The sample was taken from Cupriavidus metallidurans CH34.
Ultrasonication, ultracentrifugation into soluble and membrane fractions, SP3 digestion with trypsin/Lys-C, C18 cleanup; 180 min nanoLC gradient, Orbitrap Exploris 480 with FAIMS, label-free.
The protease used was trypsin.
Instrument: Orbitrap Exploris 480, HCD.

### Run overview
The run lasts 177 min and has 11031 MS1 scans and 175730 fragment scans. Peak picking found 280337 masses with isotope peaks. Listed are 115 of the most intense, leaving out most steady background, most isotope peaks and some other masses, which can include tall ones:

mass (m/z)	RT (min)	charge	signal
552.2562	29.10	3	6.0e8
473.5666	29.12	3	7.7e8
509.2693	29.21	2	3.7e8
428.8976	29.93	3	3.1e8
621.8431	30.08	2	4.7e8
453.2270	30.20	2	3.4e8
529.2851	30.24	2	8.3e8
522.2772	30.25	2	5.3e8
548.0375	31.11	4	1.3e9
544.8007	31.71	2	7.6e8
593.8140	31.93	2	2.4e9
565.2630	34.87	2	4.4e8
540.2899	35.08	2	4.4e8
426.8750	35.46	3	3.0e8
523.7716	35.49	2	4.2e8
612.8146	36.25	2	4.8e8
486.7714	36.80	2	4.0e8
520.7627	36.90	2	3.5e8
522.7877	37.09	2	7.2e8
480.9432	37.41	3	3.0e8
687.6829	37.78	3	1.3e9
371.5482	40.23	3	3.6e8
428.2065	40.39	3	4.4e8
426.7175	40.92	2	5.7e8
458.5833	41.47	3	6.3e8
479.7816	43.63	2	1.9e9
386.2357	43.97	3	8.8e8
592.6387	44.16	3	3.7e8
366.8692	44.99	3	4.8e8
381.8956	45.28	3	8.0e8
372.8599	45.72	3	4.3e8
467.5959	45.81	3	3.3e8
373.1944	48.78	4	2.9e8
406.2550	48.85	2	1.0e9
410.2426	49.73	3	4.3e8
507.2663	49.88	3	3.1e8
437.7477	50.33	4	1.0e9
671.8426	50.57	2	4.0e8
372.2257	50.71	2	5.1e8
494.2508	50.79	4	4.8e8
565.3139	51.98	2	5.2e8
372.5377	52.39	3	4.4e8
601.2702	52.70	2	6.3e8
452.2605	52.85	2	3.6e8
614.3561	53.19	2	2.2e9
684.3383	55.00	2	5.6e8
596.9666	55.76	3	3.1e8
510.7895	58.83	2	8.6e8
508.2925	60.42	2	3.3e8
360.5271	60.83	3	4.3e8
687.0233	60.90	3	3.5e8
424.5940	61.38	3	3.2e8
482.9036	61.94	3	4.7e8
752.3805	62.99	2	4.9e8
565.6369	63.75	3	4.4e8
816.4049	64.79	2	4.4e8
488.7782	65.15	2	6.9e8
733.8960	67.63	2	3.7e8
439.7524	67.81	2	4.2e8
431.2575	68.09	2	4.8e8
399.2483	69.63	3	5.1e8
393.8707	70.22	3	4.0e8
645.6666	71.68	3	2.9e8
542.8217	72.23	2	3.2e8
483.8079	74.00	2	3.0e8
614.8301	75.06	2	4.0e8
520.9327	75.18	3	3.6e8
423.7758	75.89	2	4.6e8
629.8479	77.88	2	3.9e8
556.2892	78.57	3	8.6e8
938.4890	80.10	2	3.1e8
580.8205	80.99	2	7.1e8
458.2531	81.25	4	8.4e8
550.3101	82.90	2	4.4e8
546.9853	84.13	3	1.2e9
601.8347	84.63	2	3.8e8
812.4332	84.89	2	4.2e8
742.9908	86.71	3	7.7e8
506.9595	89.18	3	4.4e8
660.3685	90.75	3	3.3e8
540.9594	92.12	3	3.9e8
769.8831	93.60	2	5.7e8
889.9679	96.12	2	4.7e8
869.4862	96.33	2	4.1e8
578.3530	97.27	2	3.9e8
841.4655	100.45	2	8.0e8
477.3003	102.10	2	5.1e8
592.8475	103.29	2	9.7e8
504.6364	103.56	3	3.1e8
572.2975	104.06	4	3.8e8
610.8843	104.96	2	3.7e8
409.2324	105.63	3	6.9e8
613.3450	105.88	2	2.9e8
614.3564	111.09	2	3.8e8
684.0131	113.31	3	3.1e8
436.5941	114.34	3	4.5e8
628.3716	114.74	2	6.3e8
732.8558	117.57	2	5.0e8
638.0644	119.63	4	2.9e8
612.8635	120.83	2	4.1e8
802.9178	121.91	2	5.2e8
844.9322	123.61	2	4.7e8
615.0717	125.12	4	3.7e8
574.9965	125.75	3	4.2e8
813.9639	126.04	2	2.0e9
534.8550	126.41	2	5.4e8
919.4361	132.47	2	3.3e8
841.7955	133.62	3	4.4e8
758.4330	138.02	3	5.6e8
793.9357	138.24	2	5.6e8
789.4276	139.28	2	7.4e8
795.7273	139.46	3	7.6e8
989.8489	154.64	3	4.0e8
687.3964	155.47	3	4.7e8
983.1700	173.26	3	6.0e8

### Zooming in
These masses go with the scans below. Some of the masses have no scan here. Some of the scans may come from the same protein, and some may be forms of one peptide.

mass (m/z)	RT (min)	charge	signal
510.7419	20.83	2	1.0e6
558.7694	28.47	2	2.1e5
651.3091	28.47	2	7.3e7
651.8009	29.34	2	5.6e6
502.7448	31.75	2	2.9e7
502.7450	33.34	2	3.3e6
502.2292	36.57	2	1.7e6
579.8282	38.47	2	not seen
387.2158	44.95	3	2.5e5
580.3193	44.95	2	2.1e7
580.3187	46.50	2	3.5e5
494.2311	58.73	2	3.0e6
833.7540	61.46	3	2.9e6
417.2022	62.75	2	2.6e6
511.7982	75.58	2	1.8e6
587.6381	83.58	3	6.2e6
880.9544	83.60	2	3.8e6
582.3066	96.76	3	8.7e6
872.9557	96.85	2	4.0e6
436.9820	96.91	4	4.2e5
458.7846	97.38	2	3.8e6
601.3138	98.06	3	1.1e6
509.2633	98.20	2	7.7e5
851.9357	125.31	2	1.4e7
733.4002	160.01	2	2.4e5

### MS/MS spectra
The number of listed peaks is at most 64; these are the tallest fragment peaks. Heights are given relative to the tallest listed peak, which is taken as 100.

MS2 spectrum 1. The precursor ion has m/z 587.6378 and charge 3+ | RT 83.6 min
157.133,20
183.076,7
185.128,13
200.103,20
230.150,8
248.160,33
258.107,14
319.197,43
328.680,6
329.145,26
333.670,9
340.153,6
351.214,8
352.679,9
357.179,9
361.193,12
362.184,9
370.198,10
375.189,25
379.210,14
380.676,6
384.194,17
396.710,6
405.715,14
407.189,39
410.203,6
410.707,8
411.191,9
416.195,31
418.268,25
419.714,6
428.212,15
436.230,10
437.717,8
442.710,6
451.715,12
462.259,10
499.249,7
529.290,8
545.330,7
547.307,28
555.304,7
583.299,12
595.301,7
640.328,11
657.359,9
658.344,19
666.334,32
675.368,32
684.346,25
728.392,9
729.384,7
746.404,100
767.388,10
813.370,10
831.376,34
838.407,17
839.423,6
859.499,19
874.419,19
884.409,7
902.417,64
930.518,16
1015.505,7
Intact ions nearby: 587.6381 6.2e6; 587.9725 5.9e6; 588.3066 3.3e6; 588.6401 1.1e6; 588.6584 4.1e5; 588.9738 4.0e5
Match: AGLHGFTM[+15.9949]ALAQEVATK
Reliability: 99%
Other candidates: none found
Fragment assignments: AL-CO internal = 157.133 | AL internal = 185.128 | AQ internal = 200.103 | y2-H2O = 230.150 | y2 = 248.160 | QE internal = 258.107 | y3 = 319.197 | AQE internal = 329.145 | b7-H2O 2+ = 333.670 | a4 = 351.214 | QEV internal = 357.179 | b4-H2O = 361.193 | b4 = 379.210 | b8-H2O 2+ = 407.189 | b8 2+ = 416.195 | y4 = 418.268 | AQEV internal = 428.212 | b5 = 436.230 | b9-H2O 2+ = 442.710 | b9 2+ = 451.715 | b10-H2O 2+ = 499.249 | y5 = 547.307 | a6 = 555.304 | b6 = 583.299 | y6-H2O = 657.359 | y6-NH3 = 658.344 | b7-H2O = 666.334 | y6 = 675.368 | b7 = 684.346 | y7-H2O = 728.392 | y7-NH3 = 729.384 | y7 = 746.404 | b8-CH4SO = 767.388 | b8-H2O = 813.370 | b8 = 831.376 | y8 = 859.499 | a9 = 874.419 | b9-H2O = 884.409 | b9 = 902.417 | y9 = 930.518 | b10 = 1015.505

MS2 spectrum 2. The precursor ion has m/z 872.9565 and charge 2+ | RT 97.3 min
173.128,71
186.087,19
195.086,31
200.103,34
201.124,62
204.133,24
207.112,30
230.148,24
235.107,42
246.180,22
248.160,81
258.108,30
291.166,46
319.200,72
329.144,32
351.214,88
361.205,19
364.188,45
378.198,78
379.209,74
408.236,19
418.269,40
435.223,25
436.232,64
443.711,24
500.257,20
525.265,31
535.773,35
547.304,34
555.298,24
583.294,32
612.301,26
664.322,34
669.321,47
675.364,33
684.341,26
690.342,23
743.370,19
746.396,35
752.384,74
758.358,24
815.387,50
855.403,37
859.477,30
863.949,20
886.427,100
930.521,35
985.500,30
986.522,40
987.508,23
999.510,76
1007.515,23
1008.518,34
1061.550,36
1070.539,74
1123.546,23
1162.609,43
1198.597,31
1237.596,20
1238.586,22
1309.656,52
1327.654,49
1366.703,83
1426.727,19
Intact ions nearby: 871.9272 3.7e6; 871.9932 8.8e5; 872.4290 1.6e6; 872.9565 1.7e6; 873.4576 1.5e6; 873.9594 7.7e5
Compared with scan 1, this peptide measures about 15.99 Da lighter. Shared peaks include scan 1's b7, y2, y3, y4, y5, y6, y7 and y9. Moved by the same mass, divided by the ion's charge: that scan's b8 to 815.387, b9 to 886.427, b9 2+ to 443.711, b10 to 999.510.
Match: AGLHGFTMALAQEVATK
Reliability: 99%
Other candidates: none found
Fragment assignments: HG internal = 195.086 | AQ internal = 200.103 | y2-H2O = 230.148 | y2 = 248.160 | QE internal = 258.108 | y3 = 319.200 | AQE internal = 329.144 | a4 = 351.214 | b4-H2O = 361.205 | b4 = 379.209 | a5 = 408.236 | y4 = 418.269 | b5 = 436.232 | b9 2+ = 443.711 | b10 2+ = 500.257 | b11 2+ = 535.773 | y5 = 547.304 | a6 = 555.298 | b6 = 583.294 | b13 2+ = 664.322 | y6 = 675.364 | b7 = 684.341 | y14-H2O 2+ = 743.370 | y7 = 746.396 | y14 2+ = 752.384 | b8 = 815.387 | y8 = 859.477 | precursor-H2O 2+ = 863.949 | b9 = 886.427 | y9 = 930.521 | b10 = 999.510 | y10 = 1061.550 | b11 = 1070.539 | y11 = 1162.609 | b12 = 1198.597 | y12 = 1309.656 | b13 = 1327.654 | y13 = 1366.703 | b14 = 1426.727

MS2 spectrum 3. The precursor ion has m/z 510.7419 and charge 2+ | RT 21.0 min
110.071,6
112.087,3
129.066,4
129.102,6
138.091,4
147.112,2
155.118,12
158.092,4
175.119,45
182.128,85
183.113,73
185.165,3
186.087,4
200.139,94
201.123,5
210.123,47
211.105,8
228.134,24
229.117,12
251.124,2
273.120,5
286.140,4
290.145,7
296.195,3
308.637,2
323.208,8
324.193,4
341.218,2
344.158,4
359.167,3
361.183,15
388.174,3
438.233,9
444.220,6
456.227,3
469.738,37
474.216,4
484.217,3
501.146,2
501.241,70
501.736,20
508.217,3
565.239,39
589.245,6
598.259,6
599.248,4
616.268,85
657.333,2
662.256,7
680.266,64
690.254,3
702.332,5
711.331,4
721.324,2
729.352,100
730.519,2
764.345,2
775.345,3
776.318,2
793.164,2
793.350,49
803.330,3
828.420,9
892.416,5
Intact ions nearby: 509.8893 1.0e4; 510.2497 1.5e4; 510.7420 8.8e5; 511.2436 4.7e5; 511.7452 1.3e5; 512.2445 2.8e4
Match: QVIDGM[+15.9949]ADR
Reliability: 99%
Other candidates: none found
Fragment assignments: imm R-NH3 = 112.087 | y1-NH3 = 158.092 | y1 = 175.119 | a2 = 200.139 | ID-CO internal = 201.123 | b2-H2O = 210.123 | b2-NH3 = 211.105 | b2 = 228.134 | ID internal = 229.117 | y2-NH3 = 273.120 | IDG internal = 286.140 | y2 = 290.145 | b3-H2O = 323.208 | b3-NH3 = 324.193 | b3 = 341.218 | y3-NH3 = 344.158 | y3 = 361.183 | y7-H2O 2+ = 388.174 | b4-H2O = 438.233 | y4-CH4SO = 444.220 | y5-CH4SO = 501.241 | precursor-H2O 2+ = 501.736 | y4 = 508.217 | y5 = 565.239 | y6-CH4SO = 616.268 | y6-H2O = 662.256 | y6 = 680.266 | y7-CH4SO = 729.352 | y7-H2O = 775.345 | y7-NH3 = 776.318 | y7 = 793.350 | y8-CH4SO = 828.420 | y8 = 892.416

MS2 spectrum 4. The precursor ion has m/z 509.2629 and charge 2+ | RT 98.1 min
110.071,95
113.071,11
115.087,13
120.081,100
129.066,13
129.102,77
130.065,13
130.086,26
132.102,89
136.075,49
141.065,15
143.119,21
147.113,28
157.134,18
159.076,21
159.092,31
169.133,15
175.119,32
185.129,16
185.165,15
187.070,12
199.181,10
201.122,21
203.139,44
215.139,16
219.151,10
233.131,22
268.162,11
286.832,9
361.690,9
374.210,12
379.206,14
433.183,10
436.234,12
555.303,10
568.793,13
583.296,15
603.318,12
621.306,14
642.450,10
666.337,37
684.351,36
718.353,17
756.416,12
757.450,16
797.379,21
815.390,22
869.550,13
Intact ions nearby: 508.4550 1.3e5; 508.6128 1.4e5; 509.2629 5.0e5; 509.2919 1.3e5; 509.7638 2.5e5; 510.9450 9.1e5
Compared with scan 2, the neutral mass is about 727.39 Da lighter. Recurring here: scan 2's b4, b5, b6, b7 and b8. Moved by the same mass: scan 2's y9 to 203.139 (y2 here).
Match: AGLHGFTMAL
Reliability: 99%
Other candidates: none found
Fragment assignments: imm H = 110.071 | imm F = 120.081 | b2 = 129.066 | y1 = 132.102 | y2-H2O = 185.129 | y2 = 203.139 | b4 = 379.206 | b5 = 436.234 | a6 = 555.303 | b6 = 583.296 | y6-H2O = 621.306 | b7-H2O = 666.337 | b7 = 684.351 | b8-H2O = 797.379 | b8 = 815.390

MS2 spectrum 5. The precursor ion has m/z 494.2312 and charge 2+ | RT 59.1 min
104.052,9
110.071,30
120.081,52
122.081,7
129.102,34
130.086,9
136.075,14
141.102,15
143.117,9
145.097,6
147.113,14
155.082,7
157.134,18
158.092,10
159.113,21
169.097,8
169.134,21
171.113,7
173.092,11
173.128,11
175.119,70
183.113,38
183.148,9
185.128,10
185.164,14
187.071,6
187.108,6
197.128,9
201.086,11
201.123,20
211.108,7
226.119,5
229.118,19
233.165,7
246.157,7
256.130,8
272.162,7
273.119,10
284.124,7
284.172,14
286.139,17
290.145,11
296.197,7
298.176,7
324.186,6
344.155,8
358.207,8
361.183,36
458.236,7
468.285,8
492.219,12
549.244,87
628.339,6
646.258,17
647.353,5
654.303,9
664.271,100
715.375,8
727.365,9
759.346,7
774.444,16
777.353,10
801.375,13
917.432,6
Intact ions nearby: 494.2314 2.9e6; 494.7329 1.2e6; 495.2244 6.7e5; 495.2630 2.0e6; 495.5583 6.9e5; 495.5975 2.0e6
Against scan 3, the neutral mass is about 33.02 Da lighter. Recurring here: that scan's y1, y2 and y3.
Match: [-17.0265]-QVIDGMADR
Reliability: 99%
Other candidates: none found
Fragment assignments: imm M = 104.052 | y1-NH3 = 158.092 | y1 = 175.119 | a2 = 183.113 | AD internal = 187.071 | ID-CO internal = 201.123 | b2 = 211.108 | ID internal = 229.118 | y2-NH3 = 273.119 | IDG internal = 286.139 | y2 = 290.145 | a3 = 296.197 | y3-NH3 = 344.155 | y3 = 361.183 | y4 = 492.219 | y5 = 549.244 | y6-H2O = 646.258 | y6 = 664.271 | y7-H2O = 759.346 | y7 = 777.353

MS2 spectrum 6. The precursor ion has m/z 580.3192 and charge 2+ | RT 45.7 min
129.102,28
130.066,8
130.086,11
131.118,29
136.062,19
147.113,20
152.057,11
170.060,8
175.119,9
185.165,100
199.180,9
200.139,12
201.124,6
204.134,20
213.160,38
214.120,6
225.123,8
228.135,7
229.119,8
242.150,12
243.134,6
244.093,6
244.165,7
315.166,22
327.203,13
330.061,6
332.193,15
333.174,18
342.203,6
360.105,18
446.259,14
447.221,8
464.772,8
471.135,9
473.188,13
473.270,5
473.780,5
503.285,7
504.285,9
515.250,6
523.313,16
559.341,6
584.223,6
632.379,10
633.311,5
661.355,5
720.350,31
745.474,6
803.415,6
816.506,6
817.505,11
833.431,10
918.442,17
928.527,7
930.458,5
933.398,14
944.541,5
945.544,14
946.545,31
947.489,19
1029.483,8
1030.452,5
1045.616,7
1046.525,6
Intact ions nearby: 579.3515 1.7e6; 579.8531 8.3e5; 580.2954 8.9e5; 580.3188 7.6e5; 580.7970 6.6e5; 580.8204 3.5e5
Match: IVNISSVN[+0.9840]GQK
Reliability: 98%
Other candidates: none found
Fragment assignments: y1-H2O = 129.102 | y1-NH3 = 130.086 | y1 = 147.113 | a2 = 185.165 | b2 = 213.160 | y3-NH3 = 315.166 | b3 = 327.203 | y3 = 332.193 | y4 = 447.221 | y7 = 720.350 | y8 = 833.431 | y9-NH3 = 930.458 | y9 = 947.489

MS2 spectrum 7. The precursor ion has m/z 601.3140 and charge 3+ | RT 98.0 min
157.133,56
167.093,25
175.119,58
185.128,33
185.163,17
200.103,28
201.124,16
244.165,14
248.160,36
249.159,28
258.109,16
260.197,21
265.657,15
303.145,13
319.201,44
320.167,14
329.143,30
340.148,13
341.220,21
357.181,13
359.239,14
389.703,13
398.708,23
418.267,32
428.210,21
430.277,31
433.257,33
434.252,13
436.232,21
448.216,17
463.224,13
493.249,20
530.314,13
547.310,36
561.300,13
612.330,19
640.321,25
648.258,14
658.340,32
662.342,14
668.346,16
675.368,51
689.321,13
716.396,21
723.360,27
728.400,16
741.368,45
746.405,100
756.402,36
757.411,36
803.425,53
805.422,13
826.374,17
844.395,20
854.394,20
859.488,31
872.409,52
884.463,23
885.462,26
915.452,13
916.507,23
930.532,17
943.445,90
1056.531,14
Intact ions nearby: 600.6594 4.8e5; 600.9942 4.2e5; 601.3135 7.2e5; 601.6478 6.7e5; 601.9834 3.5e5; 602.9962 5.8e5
Compared with scan 2, this peptide measures about 57.02 Da heavier. The peaks in common include scan 2's y2, y3, y4, y5, y6, y7, y8 and y9. Moved by the same mass: that scan's b4 to 436.232, b5 to 493.249, b6 to 640.321, b7 to 741.368, b8 to 872.409.
Match: AGLH[+57.0215]GFTMALAQEVATK
Reliability: 55%
Other candidates: [+57.0215]-AGLHGFTMALAQEVATK - 15%; none of these - 30%
Fragment assignments for the first candidate: AL-CO internal = 157.133 | AL internal = 185.128 | AQ internal = 200.103 | y4-NH3 2+ = 201.124 | y2 = 248.160 | QE internal = 258.109 | y3 = 319.201 | y4 = 418.267 | b4 = 436.232 | b9-H2O 2+ = 463.224 | b5 = 493.249 | y5 = 547.310 | a6 = 612.330 | b6 = 640.321 | y6-NH3 = 658.340 | y6 = 675.368 | b7-H2O = 723.360 | y7-H2O = 728.400 | b7 = 741.368 | y7 = 746.405 | b8-H2O = 854.394 | y8 = 859.488 | b8 = 872.409 | a9 = 915.452 | y9 = 930.532 | b9 = 943.445 | b10 = 1056.531

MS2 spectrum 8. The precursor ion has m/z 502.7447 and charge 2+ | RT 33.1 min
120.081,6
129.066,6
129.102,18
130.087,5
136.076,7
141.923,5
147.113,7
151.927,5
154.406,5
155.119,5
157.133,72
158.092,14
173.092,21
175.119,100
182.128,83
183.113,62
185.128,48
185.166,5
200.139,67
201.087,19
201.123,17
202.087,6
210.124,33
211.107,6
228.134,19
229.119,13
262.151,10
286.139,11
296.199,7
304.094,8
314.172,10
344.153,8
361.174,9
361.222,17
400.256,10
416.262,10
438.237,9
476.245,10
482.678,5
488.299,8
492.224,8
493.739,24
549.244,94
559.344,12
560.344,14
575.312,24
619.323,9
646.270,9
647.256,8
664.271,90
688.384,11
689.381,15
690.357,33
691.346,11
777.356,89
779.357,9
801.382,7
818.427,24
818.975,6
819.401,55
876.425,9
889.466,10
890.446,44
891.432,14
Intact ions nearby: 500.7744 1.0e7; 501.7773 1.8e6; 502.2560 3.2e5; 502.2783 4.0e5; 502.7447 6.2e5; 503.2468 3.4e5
Relative to scan 3, the neutral mass is about 15.99 Da lighter. Recurring here: that scan's b2 and y1. Moved by the same mass: that scan's y4 to 492.224, y5 to 549.244, y6 to 664.271, y7 to 777.356, y8 to 876.425.
Match: QVIDGMADR
Reliability: 99%
Other candidates: none found
Fragment assignments: y1-NH3 = 158.092 | y1 = 175.119 | a2 = 200.139 | ID-CO internal = 201.123 | b2-H2O = 210.124 | b2-NH3 = 211.107 | b2 = 228.134 | ID internal = 229.119 | IDG internal = 286.139 | DGM internal = 304.094 | y3-NH3 = 344.153 | b4-H2O = 438.237 | y4 = 492.224 | precursor-H2O 2+ = 493.739 | y5 = 549.244 | y6 = 664.271 | y7 = 777.356 | y8 = 876.425
Looks chimeric with: LAEDVDVSR (2+), giving b2 = 185.128 | y2 = 262.151 | b3 = 314.172 | y3 = 361.222 | y4 = 476.245 | y5 = 575.312

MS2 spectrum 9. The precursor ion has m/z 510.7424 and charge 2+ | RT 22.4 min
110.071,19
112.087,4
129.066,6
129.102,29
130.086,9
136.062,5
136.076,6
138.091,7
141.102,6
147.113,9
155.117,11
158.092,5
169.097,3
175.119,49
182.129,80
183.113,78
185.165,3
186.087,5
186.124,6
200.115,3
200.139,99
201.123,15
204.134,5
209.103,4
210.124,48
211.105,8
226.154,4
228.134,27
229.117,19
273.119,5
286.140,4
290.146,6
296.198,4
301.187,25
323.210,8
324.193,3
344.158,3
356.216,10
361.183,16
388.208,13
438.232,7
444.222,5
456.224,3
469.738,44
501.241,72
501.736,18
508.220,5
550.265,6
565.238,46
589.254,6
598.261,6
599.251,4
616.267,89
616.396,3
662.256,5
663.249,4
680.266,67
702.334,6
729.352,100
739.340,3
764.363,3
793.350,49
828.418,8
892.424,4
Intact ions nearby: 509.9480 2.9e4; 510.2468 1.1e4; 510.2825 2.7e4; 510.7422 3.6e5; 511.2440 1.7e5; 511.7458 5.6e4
The same precursor as scan 3. Recurring here: scan 3's y1, y2, y3, y4, y5, y6, y7 and y8.
Match: QVIDGM[+15.9949]ADR
Reliability: 99%
Other candidates: none found
Fragment assignments: imm R-NH3 = 112.087 | y1-NH3 = 158.092 | y1 = 175.119 | a2 = 200.139 | b2-H2O = 210.124 | b2-NH3 = 211.105 | b2 = 228.134 | y2-NH3 = 273.119 | IDG internal = 286.140 | y2 = 290.146 | b3-H2O = 323.210 | b3-NH3 = 324.193 | y3-NH3 = 344.158 | y3 = 361.183 | b4-H2O = 438.232 | y4-CH4SO = 444.222 | y5-CH4SO = 501.241 | precursor-H2O 2+ = 501.736 | y4 = 508.220 | y5 = 565.238 | y6-CH4SO = 616.267 | y6-H2O = 662.256 | y6 = 680.266 | y7-CH4SO = 729.352 | y7 = 793.350 | y8-CH4SO = 828.418 | y8 = 892.424

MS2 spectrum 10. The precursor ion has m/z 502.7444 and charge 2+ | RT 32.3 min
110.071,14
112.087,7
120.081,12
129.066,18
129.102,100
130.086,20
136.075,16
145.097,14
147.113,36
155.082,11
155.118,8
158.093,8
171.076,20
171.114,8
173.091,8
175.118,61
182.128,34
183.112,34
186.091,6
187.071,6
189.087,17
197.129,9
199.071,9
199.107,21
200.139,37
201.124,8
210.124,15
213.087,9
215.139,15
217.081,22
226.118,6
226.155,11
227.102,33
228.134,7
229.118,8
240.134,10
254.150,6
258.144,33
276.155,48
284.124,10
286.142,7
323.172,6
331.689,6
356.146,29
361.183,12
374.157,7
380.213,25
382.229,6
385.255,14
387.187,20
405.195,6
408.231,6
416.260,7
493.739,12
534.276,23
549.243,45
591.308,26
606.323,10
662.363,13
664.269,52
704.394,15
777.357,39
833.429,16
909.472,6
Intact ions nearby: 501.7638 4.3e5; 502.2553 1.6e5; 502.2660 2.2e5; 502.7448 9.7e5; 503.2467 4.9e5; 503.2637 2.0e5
Same precursor as scan 8. The peaks in common include scan 8's b2, y1, y5, y6 and y7.
Match: QVIDGMADR
Reliability: 99%
Other candidates: none found
Fragment assignments: imm R-NH3 = 112.087 | y1-NH3 = 158.093 | y1 = 175.118 | a2 = 200.139 | b2-H2O = 210.124 | b2 = 228.134 | y3 = 361.183 | precursor-H2O 2+ = 493.739 | y5 = 549.243 | y6 = 664.269 | y7 = 777.357

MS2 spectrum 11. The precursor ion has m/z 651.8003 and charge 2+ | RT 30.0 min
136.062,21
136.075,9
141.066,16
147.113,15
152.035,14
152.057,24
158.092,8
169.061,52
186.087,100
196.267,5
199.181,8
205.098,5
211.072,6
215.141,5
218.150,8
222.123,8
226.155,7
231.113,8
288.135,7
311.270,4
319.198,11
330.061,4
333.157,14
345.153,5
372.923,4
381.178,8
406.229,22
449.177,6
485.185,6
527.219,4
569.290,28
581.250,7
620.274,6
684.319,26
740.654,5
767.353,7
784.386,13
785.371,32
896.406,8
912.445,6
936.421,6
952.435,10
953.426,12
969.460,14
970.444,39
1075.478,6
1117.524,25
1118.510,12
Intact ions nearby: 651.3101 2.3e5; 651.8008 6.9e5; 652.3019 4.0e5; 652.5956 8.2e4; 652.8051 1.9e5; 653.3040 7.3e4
Match: GQFGQTN[+0.9840]YSTAK
Reliability: 98%
Other candidates: none found
Fragment assignments: imm Y = 136.075 | y1 = 147.113 | a2 = 158.092 | b2-NH3 = 169.061 | b2 = 186.087 | FG internal = 205.098 | y2 = 218.150 | y3 = 319.198 | b3 = 333.157 | y4 = 406.229 | y5 = 569.290 | y6 = 684.319 | y7-H2O = 767.353 | y7 = 785.371 | y8-NH3 = 896.406 | y9-H2O = 952.435 | y9-NH3 = 953.426 | y9 = 970.444 | y10 = 1117.524

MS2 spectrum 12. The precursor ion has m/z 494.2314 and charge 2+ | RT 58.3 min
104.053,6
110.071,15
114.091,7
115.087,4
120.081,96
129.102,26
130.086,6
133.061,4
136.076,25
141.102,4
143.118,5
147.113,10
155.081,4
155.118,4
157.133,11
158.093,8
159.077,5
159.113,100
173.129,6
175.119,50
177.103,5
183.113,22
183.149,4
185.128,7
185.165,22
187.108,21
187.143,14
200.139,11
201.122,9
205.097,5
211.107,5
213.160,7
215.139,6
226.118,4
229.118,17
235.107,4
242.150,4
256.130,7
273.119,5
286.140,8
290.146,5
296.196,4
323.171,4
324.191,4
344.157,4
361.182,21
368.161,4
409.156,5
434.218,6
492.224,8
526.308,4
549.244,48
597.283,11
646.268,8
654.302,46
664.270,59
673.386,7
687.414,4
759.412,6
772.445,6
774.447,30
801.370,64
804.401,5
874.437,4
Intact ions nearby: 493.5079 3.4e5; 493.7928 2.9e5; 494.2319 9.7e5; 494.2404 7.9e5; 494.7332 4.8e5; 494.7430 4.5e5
Same precursor as scan 5. Shared peaks include that scan's b2, y1, y2, y3, y4, y5 and y6.
Match: [-17.0265]-QVIDGMADR
Reliability: 99%
Other candidates: none found
Fragment assignments: imm M = 104.053 | y1-NH3 = 158.093 | y1 = 175.119 | a2 = 183.113 | b2 = 211.107 | y2-NH3 = 273.119 | IDG internal = 286.140 | y2 = 290.146 | a3 = 296.196 | b3 = 324.191 | y3-NH3 = 344.157 | y3 = 361.182 | y4 = 492.224 | y5 = 549.244 | y6 = 664.270
Looks chimeric with: SVFGYQMR (2+), giving b2 = 187.108 | y3 = 434.218 | y4 = 597.283 | y5 = 654.302 | y6 = 801.370

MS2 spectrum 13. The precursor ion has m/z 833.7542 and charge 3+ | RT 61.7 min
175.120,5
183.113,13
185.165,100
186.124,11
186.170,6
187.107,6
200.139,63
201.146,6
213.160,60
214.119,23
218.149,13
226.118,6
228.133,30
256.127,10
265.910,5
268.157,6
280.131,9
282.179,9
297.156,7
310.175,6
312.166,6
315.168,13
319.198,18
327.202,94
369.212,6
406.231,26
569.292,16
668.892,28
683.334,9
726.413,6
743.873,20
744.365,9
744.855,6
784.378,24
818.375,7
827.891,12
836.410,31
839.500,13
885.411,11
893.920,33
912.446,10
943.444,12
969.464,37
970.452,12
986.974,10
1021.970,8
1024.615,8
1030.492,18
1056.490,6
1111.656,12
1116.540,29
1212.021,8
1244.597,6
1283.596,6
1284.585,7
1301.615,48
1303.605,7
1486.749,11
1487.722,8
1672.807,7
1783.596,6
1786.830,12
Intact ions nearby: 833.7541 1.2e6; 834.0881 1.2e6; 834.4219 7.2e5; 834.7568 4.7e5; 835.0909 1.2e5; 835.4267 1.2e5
Compared with scan 11, the neutral mass is about 1196.65 Da heavier. The peaks in common include that scan's y2, y3, y4 and y5.
Match: IVNISSVNGQK[+58.0055]GQFGQTNYSTAK
Reliability: 75%
Other candidates: none of these - 25%
Fragment assignments: a2 = 185.165 | VN-CO internal = 186.124 | a2 M+1 = 186.170 | SV internal = 187.107 | y2-H2O = 200.139 | b2 = 213.160 | VN internal = 214.119 | y2 = 218.149 | NI internal = 228.133 | b3-NH3 = 310.175 | QK[+58.0055] internal = 315.168 | y3 = 319.198 | b3 = 327.202 | y4 = 406.231 | y5 = 569.292 | y6 = 683.334 | y13 2+ = 744.365 | y7 = 784.378 | y15-H2O 2+ = 827.891 | y16-NH3 2+ = 885.411 | y16 2+ = 893.920 | y8 = 912.446 | y17 2+ = 943.444 | y9 = 969.464 | y18 2+ = 986.974 | y19-NH3 2+ = 1021.970 | y19 2+ = 1030.492 | y10 = 1116.540 | y11 = 1244.597 | y12-H2O = 1283.596 | y12-NH3 = 1284.585 | y12 = 1301.615 | y13 = 1487.722 | y15 = 1672.807 | y16 = 1786.830

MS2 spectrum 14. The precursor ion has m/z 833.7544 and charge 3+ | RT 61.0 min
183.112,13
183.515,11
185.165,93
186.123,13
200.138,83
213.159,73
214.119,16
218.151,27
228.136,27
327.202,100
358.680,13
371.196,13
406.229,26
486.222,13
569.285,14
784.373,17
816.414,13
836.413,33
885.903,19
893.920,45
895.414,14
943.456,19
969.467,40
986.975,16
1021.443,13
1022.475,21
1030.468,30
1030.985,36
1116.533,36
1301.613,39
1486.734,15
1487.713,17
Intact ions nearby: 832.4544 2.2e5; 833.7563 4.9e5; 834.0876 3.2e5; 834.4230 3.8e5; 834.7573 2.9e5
Match: IVNISSVNGQK[+58.0055]GQFGQTNYSTAK
Reliability: 75%
Other candidates: none of these - 25%
Fragment assignments: a2 = 185.165 | VN-CO internal = 186.123 | y2-H2O = 200.138 | b2 = 213.159 | VN internal = 214.119 | y2 = 218.151 | NI internal = 228.136 | b3 = 327.202 | y4 = 406.229 | y16 2+ = 893.920 | y8-NH3 = 895.414 | y17 2+ = 943.456 | y9 = 969.467 | y18 2+ = 986.975 | y10 = 1116.533 | y12 = 1301.613 | y13 = 1487.713

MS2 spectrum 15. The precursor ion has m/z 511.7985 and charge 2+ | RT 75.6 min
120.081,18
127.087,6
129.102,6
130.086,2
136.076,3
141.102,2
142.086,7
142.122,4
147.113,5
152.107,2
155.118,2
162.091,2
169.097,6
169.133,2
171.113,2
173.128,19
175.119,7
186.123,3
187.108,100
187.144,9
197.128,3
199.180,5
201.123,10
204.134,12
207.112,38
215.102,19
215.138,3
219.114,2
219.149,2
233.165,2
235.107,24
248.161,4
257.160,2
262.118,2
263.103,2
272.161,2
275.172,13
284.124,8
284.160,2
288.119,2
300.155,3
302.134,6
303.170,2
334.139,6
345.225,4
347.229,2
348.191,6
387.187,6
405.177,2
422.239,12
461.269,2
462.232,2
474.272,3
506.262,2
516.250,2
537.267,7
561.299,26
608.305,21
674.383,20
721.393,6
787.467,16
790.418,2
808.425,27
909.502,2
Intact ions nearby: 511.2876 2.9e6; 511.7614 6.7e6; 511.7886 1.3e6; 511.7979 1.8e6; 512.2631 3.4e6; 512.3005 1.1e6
Match: LTSLFNVTK
Reliability: 90%
Other candidates: none found
Fragment assignments: imm F = 120.081 | y1-H2O = 129.102 | y1-NH3 = 130.086 | y1 = 147.113 | a2 = 187.144 | b2-H2O = 197.128 | b2 = 215.138 | y2 = 248.161 | b3-H2O = 284.160 | y3 = 347.229 | y4 = 461.269 | y8 = 909.502

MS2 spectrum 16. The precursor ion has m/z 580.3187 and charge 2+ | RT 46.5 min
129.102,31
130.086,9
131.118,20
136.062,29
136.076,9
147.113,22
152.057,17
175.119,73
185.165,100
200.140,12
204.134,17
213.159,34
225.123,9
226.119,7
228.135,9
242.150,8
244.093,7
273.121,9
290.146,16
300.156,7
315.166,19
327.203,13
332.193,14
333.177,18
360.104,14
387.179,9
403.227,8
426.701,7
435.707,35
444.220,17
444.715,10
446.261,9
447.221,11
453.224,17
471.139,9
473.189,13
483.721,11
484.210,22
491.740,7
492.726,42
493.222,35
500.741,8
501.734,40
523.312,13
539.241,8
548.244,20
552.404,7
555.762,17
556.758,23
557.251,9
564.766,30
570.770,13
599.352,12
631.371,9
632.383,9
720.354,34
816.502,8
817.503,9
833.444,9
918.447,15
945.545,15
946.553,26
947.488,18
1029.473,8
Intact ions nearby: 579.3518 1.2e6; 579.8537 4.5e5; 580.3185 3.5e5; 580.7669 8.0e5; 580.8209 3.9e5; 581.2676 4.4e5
Same precursor as scan 6. Shared peaks include that scan's b2, b3, y1, y3, y4, y7, y8 and y9.
Match: IVNISSVN[+0.9840]GQK
Reliability: 95%
Other candidates: none found
Fragment assignments: y1-H2O = 129.102 | y1-NH3 = 130.086 | y1 = 147.113 | a2 = 185.165 | b2 = 213.159 | y3-NH3 = 315.166 | b3 = 327.203 | y3 = 332.193 | y4 = 447.221 | y7 = 720.354 | y8 = 833.444 | y9 = 947.488

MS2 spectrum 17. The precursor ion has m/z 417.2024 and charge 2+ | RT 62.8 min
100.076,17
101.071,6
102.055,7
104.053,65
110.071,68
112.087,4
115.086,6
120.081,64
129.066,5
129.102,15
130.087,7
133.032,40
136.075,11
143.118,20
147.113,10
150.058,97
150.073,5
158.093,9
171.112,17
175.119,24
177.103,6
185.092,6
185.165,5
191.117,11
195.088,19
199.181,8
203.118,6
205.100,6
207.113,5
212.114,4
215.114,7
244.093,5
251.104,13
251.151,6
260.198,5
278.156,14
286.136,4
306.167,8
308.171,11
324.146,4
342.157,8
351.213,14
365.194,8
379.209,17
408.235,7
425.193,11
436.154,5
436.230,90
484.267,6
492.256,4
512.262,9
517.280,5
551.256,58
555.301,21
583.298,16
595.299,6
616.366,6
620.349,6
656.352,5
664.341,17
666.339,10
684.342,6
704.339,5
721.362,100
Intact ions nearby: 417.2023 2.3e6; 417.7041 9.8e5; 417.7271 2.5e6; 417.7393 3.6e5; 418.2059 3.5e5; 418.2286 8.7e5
Compared with scan 4, this peptide measures about 184.12 Da lighter. The peaks in common include scan 4's b2, b4, b5, b6 and b7.
Match: AGLHGFTM
Reliability: 95%
Other candidates: none found
Fragment assignments: a2 = 101.071 | imm M = 104.053 | imm H = 110.071 | imm F = 120.081 | b2 = 129.066 | GL-CO internal = 143.118 | y1 = 150.058 | GL internal = 171.112 | HG internal = 195.088 | y2 = 251.104 | LH internal = 251.151 | GLH internal = 308.171 | HGF internal = 342.157 | a4 = 351.213 | GLHG internal = 365.194 | b4 = 379.209 | a5 = 408.235 | b5 = 436.230 | a6 = 555.301 | b6 = 583.298 | a7 = 656.352 | b7-H2O = 666.339 | b7 = 684.342

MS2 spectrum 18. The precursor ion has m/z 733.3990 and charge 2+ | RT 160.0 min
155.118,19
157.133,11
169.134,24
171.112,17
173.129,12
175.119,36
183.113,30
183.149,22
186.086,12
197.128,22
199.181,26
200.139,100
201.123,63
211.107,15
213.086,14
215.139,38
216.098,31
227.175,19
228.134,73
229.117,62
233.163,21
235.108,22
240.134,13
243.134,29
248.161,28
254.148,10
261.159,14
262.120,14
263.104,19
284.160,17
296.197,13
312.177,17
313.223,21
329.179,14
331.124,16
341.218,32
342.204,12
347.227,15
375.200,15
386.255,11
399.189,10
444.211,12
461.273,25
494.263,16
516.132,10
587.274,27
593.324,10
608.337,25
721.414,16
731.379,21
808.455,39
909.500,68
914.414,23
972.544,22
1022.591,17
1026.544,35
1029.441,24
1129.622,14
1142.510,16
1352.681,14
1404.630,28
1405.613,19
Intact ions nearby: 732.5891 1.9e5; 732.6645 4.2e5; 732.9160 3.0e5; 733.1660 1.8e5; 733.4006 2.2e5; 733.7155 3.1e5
Relative to scan 15, this peptide measures about 443.20 Da heavier. The peaks in common include scan 15's y2, y3, y4 and y8.
Match: IDTNLTSLFNVTK
Reliability: 99%
Other candidates: none found
Fragment assignments: a2 = 201.123 | b2-H2O = 211.107 | b2 = 229.117 | y2 = 248.161 | TNL internal = 329.179 | DTN internal = 331.124 | y3 = 347.227 | LFN internal = 375.200 | b4 = 444.211 | y4 = 461.273 | y5 = 608.337 | y6 = 721.414 | y7 = 808.455 | y8 = 909.500 | y9 = 1022.591 | y12 = 1352.681

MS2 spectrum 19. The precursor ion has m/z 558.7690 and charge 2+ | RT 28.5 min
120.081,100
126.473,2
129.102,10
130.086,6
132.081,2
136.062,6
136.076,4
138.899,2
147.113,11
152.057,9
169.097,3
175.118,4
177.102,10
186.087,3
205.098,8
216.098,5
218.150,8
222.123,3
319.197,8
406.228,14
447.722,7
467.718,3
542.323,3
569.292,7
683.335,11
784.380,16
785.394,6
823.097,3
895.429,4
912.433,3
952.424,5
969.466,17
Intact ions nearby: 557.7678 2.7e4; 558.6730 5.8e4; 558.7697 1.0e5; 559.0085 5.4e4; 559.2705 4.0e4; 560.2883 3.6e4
Relative to scan 11, this peptide measures about 186.06 Da lighter. Recurring here: that scan's y1, y2, y3, y4 and y5. Moved by the same mass: that scan's y9 to 784.380 (y7 here).
Match: FGQTNYSTAK
Reliability: 99%
Other candidates: none found
Fragment assignments: imm F = 120.081 | y1-H2O = 129.102 | y1-NH3 = 130.086 | imm Y = 136.076 | y1 = 147.113 | a2 = 177.102 | GQ internal = 186.087 | b2 = 205.098 | TN internal = 216.098 | y2 = 218.150 | y3 = 319.197 | y4 = 406.228 | y8-H2O 2+ = 447.722 | y5 = 569.292 | y6 = 683.335 | y7 = 784.380 | y8 = 912.433 | y9 = 969.466

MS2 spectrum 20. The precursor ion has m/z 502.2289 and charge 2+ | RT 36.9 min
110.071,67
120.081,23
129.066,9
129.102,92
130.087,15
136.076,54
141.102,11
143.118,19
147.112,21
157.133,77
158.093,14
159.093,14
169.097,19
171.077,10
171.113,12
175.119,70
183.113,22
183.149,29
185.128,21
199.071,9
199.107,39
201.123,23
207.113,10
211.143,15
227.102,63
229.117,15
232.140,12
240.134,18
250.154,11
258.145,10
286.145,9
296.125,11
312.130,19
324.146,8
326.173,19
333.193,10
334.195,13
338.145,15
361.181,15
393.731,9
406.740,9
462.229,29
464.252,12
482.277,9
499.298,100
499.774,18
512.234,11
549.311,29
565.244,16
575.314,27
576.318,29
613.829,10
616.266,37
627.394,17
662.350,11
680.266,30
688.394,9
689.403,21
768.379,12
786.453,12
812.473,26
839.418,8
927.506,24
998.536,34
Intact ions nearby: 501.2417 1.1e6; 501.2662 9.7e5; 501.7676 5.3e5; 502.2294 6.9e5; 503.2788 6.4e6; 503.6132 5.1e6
Relative to scan 12, this peptide measures about 16.00 Da heavier. The peaks in common include that scan's y1 and y3. Moved by the same mass: scan 12's y5 to 565.244, y6 to 680.266.
Match: [-17.0265]-QVIDGM[+15.9949]ADR
Reliability: 90%
Other candidates: none found
Fragment assignments: y1-NH3 = 158.093 | y1 = 175.119 | a2 = 183.113 | y3 = 361.181 | y5 = 565.244 | y6-CH4SO = 616.266 | y6 = 680.266

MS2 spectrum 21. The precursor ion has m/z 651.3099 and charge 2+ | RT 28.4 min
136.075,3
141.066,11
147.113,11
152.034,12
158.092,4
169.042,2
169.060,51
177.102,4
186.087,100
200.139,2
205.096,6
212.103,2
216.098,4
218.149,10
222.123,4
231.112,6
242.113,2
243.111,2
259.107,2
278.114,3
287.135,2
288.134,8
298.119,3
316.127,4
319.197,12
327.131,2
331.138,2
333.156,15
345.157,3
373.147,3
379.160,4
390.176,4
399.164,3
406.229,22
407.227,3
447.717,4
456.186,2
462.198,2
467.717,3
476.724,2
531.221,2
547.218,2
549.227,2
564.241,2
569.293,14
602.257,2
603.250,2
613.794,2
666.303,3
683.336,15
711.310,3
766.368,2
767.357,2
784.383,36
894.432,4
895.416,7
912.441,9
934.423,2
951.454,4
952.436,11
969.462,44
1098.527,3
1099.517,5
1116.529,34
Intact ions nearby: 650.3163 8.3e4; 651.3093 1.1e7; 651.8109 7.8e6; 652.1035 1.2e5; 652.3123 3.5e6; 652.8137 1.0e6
Compared with scan 11, the neutral mass is about 0.98 Da lighter. The peaks in common include scan 11's b2, b3, y1, y2, y3, y4 and y5. Shifted by that mass: scan 11's y6 to 683.336, y7 to 784.383, y9 to 969.462, y10 to 1116.529.
Match: GQFGQTNYSTAK
Reliability: 99%
Other candidates: none found
Fragment assignments: imm Y = 136.075 | y1 = 147.113 | a2 = 158.092 | b2-NH3 = 169.060 | FG-CO internal = 177.102 | b2 = 186.087 | y2-H2O = 200.139 | FG internal = 205.096 | TN internal = 216.098 | y2 = 218.149 | NY internal = 278.114 | GQT internal = 287.135 | b3-NH3 = 316.127 | y3 = 319.197 | b3 = 333.156 | b4-NH3 = 373.147 | TNY internal = 379.160 | b4 = 390.176 | y4 = 406.229 | y8-H2O 2+ = 447.717 | y9-NH3 2+ = 476.724 | y5 = 569.293 | b6-NH3 = 602.257 | y11-H2O 2+ = 613.794 | y6-NH3 = 666.303 | y6 = 683.336 | y7-H2O = 766.368 | y7-NH3 = 767.357 | y7 = 784.383 | y8-H2O = 894.432 | y8-NH3 = 895.416 | y8 = 912.441 | y9-H2O = 951.454 | y9-NH3 = 952.436 | y9 = 969.462 | y10-H2O = 1098.527 | y10 = 1116.529

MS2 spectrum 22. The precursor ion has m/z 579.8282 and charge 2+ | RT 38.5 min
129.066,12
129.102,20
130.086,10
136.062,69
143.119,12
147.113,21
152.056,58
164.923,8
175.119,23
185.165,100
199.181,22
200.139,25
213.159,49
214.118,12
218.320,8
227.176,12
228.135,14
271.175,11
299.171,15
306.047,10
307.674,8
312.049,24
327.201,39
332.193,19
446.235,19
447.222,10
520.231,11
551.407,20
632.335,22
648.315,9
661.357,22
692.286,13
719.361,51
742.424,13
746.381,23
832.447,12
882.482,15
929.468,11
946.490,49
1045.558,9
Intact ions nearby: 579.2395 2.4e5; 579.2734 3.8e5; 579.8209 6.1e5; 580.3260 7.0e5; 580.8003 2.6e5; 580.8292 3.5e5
Relative to scan 16, the neutral mass is about 0.98 Da lighter. Shared peaks include that scan's b2, b3, y1 and y3. Shifted by that mass: that scan's y4 to 446.235, y7 to 719.361, y8 to 832.447, y9 to 946.490.
Match: IVNISSVNGQK
Reliability: 99%
Other candidates: none found
Fragment assignments: y1-H2O = 129.102 | y1-NH3 = 130.086 | y1 = 147.113 | a2 = 185.165 | NI-CO internal = 200.139 | b2 = 213.159 | VN internal = 214.118 | NI internal = 228.135 | b3 = 327.201 | y3 = 332.193 | y4 = 446.235 | y6 = 632.335 | y7 = 719.361 | y8 = 832.447 | y9-NH3 = 929.468 | y9 = 946.490 | y10 = 1045.558

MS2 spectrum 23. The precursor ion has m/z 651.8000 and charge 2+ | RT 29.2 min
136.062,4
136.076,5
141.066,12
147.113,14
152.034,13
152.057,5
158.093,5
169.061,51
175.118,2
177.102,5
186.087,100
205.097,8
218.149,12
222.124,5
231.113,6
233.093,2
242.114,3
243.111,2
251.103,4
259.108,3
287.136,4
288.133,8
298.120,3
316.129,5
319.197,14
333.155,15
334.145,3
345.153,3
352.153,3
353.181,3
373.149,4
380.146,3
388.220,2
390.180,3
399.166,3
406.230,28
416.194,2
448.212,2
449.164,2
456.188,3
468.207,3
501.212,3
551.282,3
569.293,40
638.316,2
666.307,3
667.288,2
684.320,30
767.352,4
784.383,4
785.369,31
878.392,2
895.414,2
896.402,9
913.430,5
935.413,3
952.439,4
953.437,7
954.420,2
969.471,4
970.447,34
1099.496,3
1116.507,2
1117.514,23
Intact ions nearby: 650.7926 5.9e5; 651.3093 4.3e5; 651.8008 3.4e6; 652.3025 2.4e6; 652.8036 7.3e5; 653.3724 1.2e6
Same precursor as scan 11. Shared peaks include that scan's y2, y3, y4, y5, y6, y7, y9 and y10.
Match: GQFGQTN[+0.9840]YSTAK
Reliability: 99%
Other candidates: none found
Fragment assignments: imm Y = 136.076 | y1 = 147.113 | a2 = 158.093 | b2-NH3 = 169.061 | FG-CO internal = 177.102 | b2 = 186.087 | FG internal = 205.097 | y2 = 218.149 | YS-H2O internal = 233.093 | YS internal = 251.103 | GQT internal = 287.136 | b3-NH3 = 316.129 | y3 = 319.197 | b3 = 333.155 | YST internal = 352.153 | b4-NH3 = 373.149 | TN[+0.9840]Y internal = 380.146 | y4-H2O = 388.220 | b4 = 390.180 | y4 = 406.230 | y8-H2O 2+ = 448.212 | b5-NH3 = 501.212 | y5-H2O = 551.282 | y5 = 569.293 | y6-H2O = 666.307 | y6-NH3 = 667.288 | y6 = 684.320 | y7-H2O = 767.352 | y7 = 785.369 | y8-H2O = 895.414 | y8-NH3 = 896.402 | y8 = 913.430 | y9-H2O = 952.439 | y9 = 970.447 | y10-H2O = 1099.496 | y10 = 1117.514

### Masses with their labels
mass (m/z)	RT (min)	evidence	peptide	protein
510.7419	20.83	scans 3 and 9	QVIDGM[+15.9949]ADR	phaB
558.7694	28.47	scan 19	FGQTNYSTAK	phaB
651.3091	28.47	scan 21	GQFGQTNYSTAK	phaB
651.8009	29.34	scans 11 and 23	GQFGQTN[+0.9840]YSTAK	phaB
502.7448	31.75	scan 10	QVIDGMADR	phaB
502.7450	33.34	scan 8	QVIDGMADR	phaB
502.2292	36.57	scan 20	[-17.0265]-QVIDGM[+15.9949]ADR	phaB
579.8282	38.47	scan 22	IVNISSVNGQK	phaB
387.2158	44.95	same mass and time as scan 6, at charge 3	IVNISSVN[+0.9840]GQK	phaB
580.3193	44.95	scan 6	IVNISSVN[+0.9840]GQK	phaB
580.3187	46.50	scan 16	IVNISSVN[+0.9840]GQK	phaB
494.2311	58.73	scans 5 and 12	[-17.0265]-QVIDGMADR	phaB
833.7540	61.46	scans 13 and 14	IVNISSVNGQK[+58.0055]GQFGQTNYSTAK (uncertain)	phaB, if the peptide is right
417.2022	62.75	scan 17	AGLHGFTM	phaB
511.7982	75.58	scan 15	LTSLFNVTK	phaB
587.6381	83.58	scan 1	AGLHGFTM[+15.9949]ALAQEVATK	phaB
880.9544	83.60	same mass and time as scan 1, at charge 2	AGLHGFTM[+15.9949]ALAQEVATK	phaB
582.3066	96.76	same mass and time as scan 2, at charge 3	AGLHGFTMALAQEVATK	phaB
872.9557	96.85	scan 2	AGLHGFTMALAQEVATK	phaB
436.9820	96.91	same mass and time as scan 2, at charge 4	AGLHGFTMALAQEVATK	phaB
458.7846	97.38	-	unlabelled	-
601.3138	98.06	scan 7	AGLH[+57.0215]GFTMALAQEVATK (uncertain)	phaB, if the peptide is right
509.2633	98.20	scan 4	AGLHGFTMAL	phaB
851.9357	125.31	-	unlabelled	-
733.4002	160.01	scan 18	IDTNLTSLFNVTK	phaB

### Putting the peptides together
- Scans 1, 2, 3, 4, 5, 6, 8, 9, 10, 11, 12, 15, 16, 17, 18, 19, 20, 21, 22 and 23: 9 peptides of Acetoacetyl-CoA reductase (phaB, Q1LNN5). These scans cover residues 109-130 and 135-174 of its 246 residues. Scans 7, 13 and 14 may belong here too.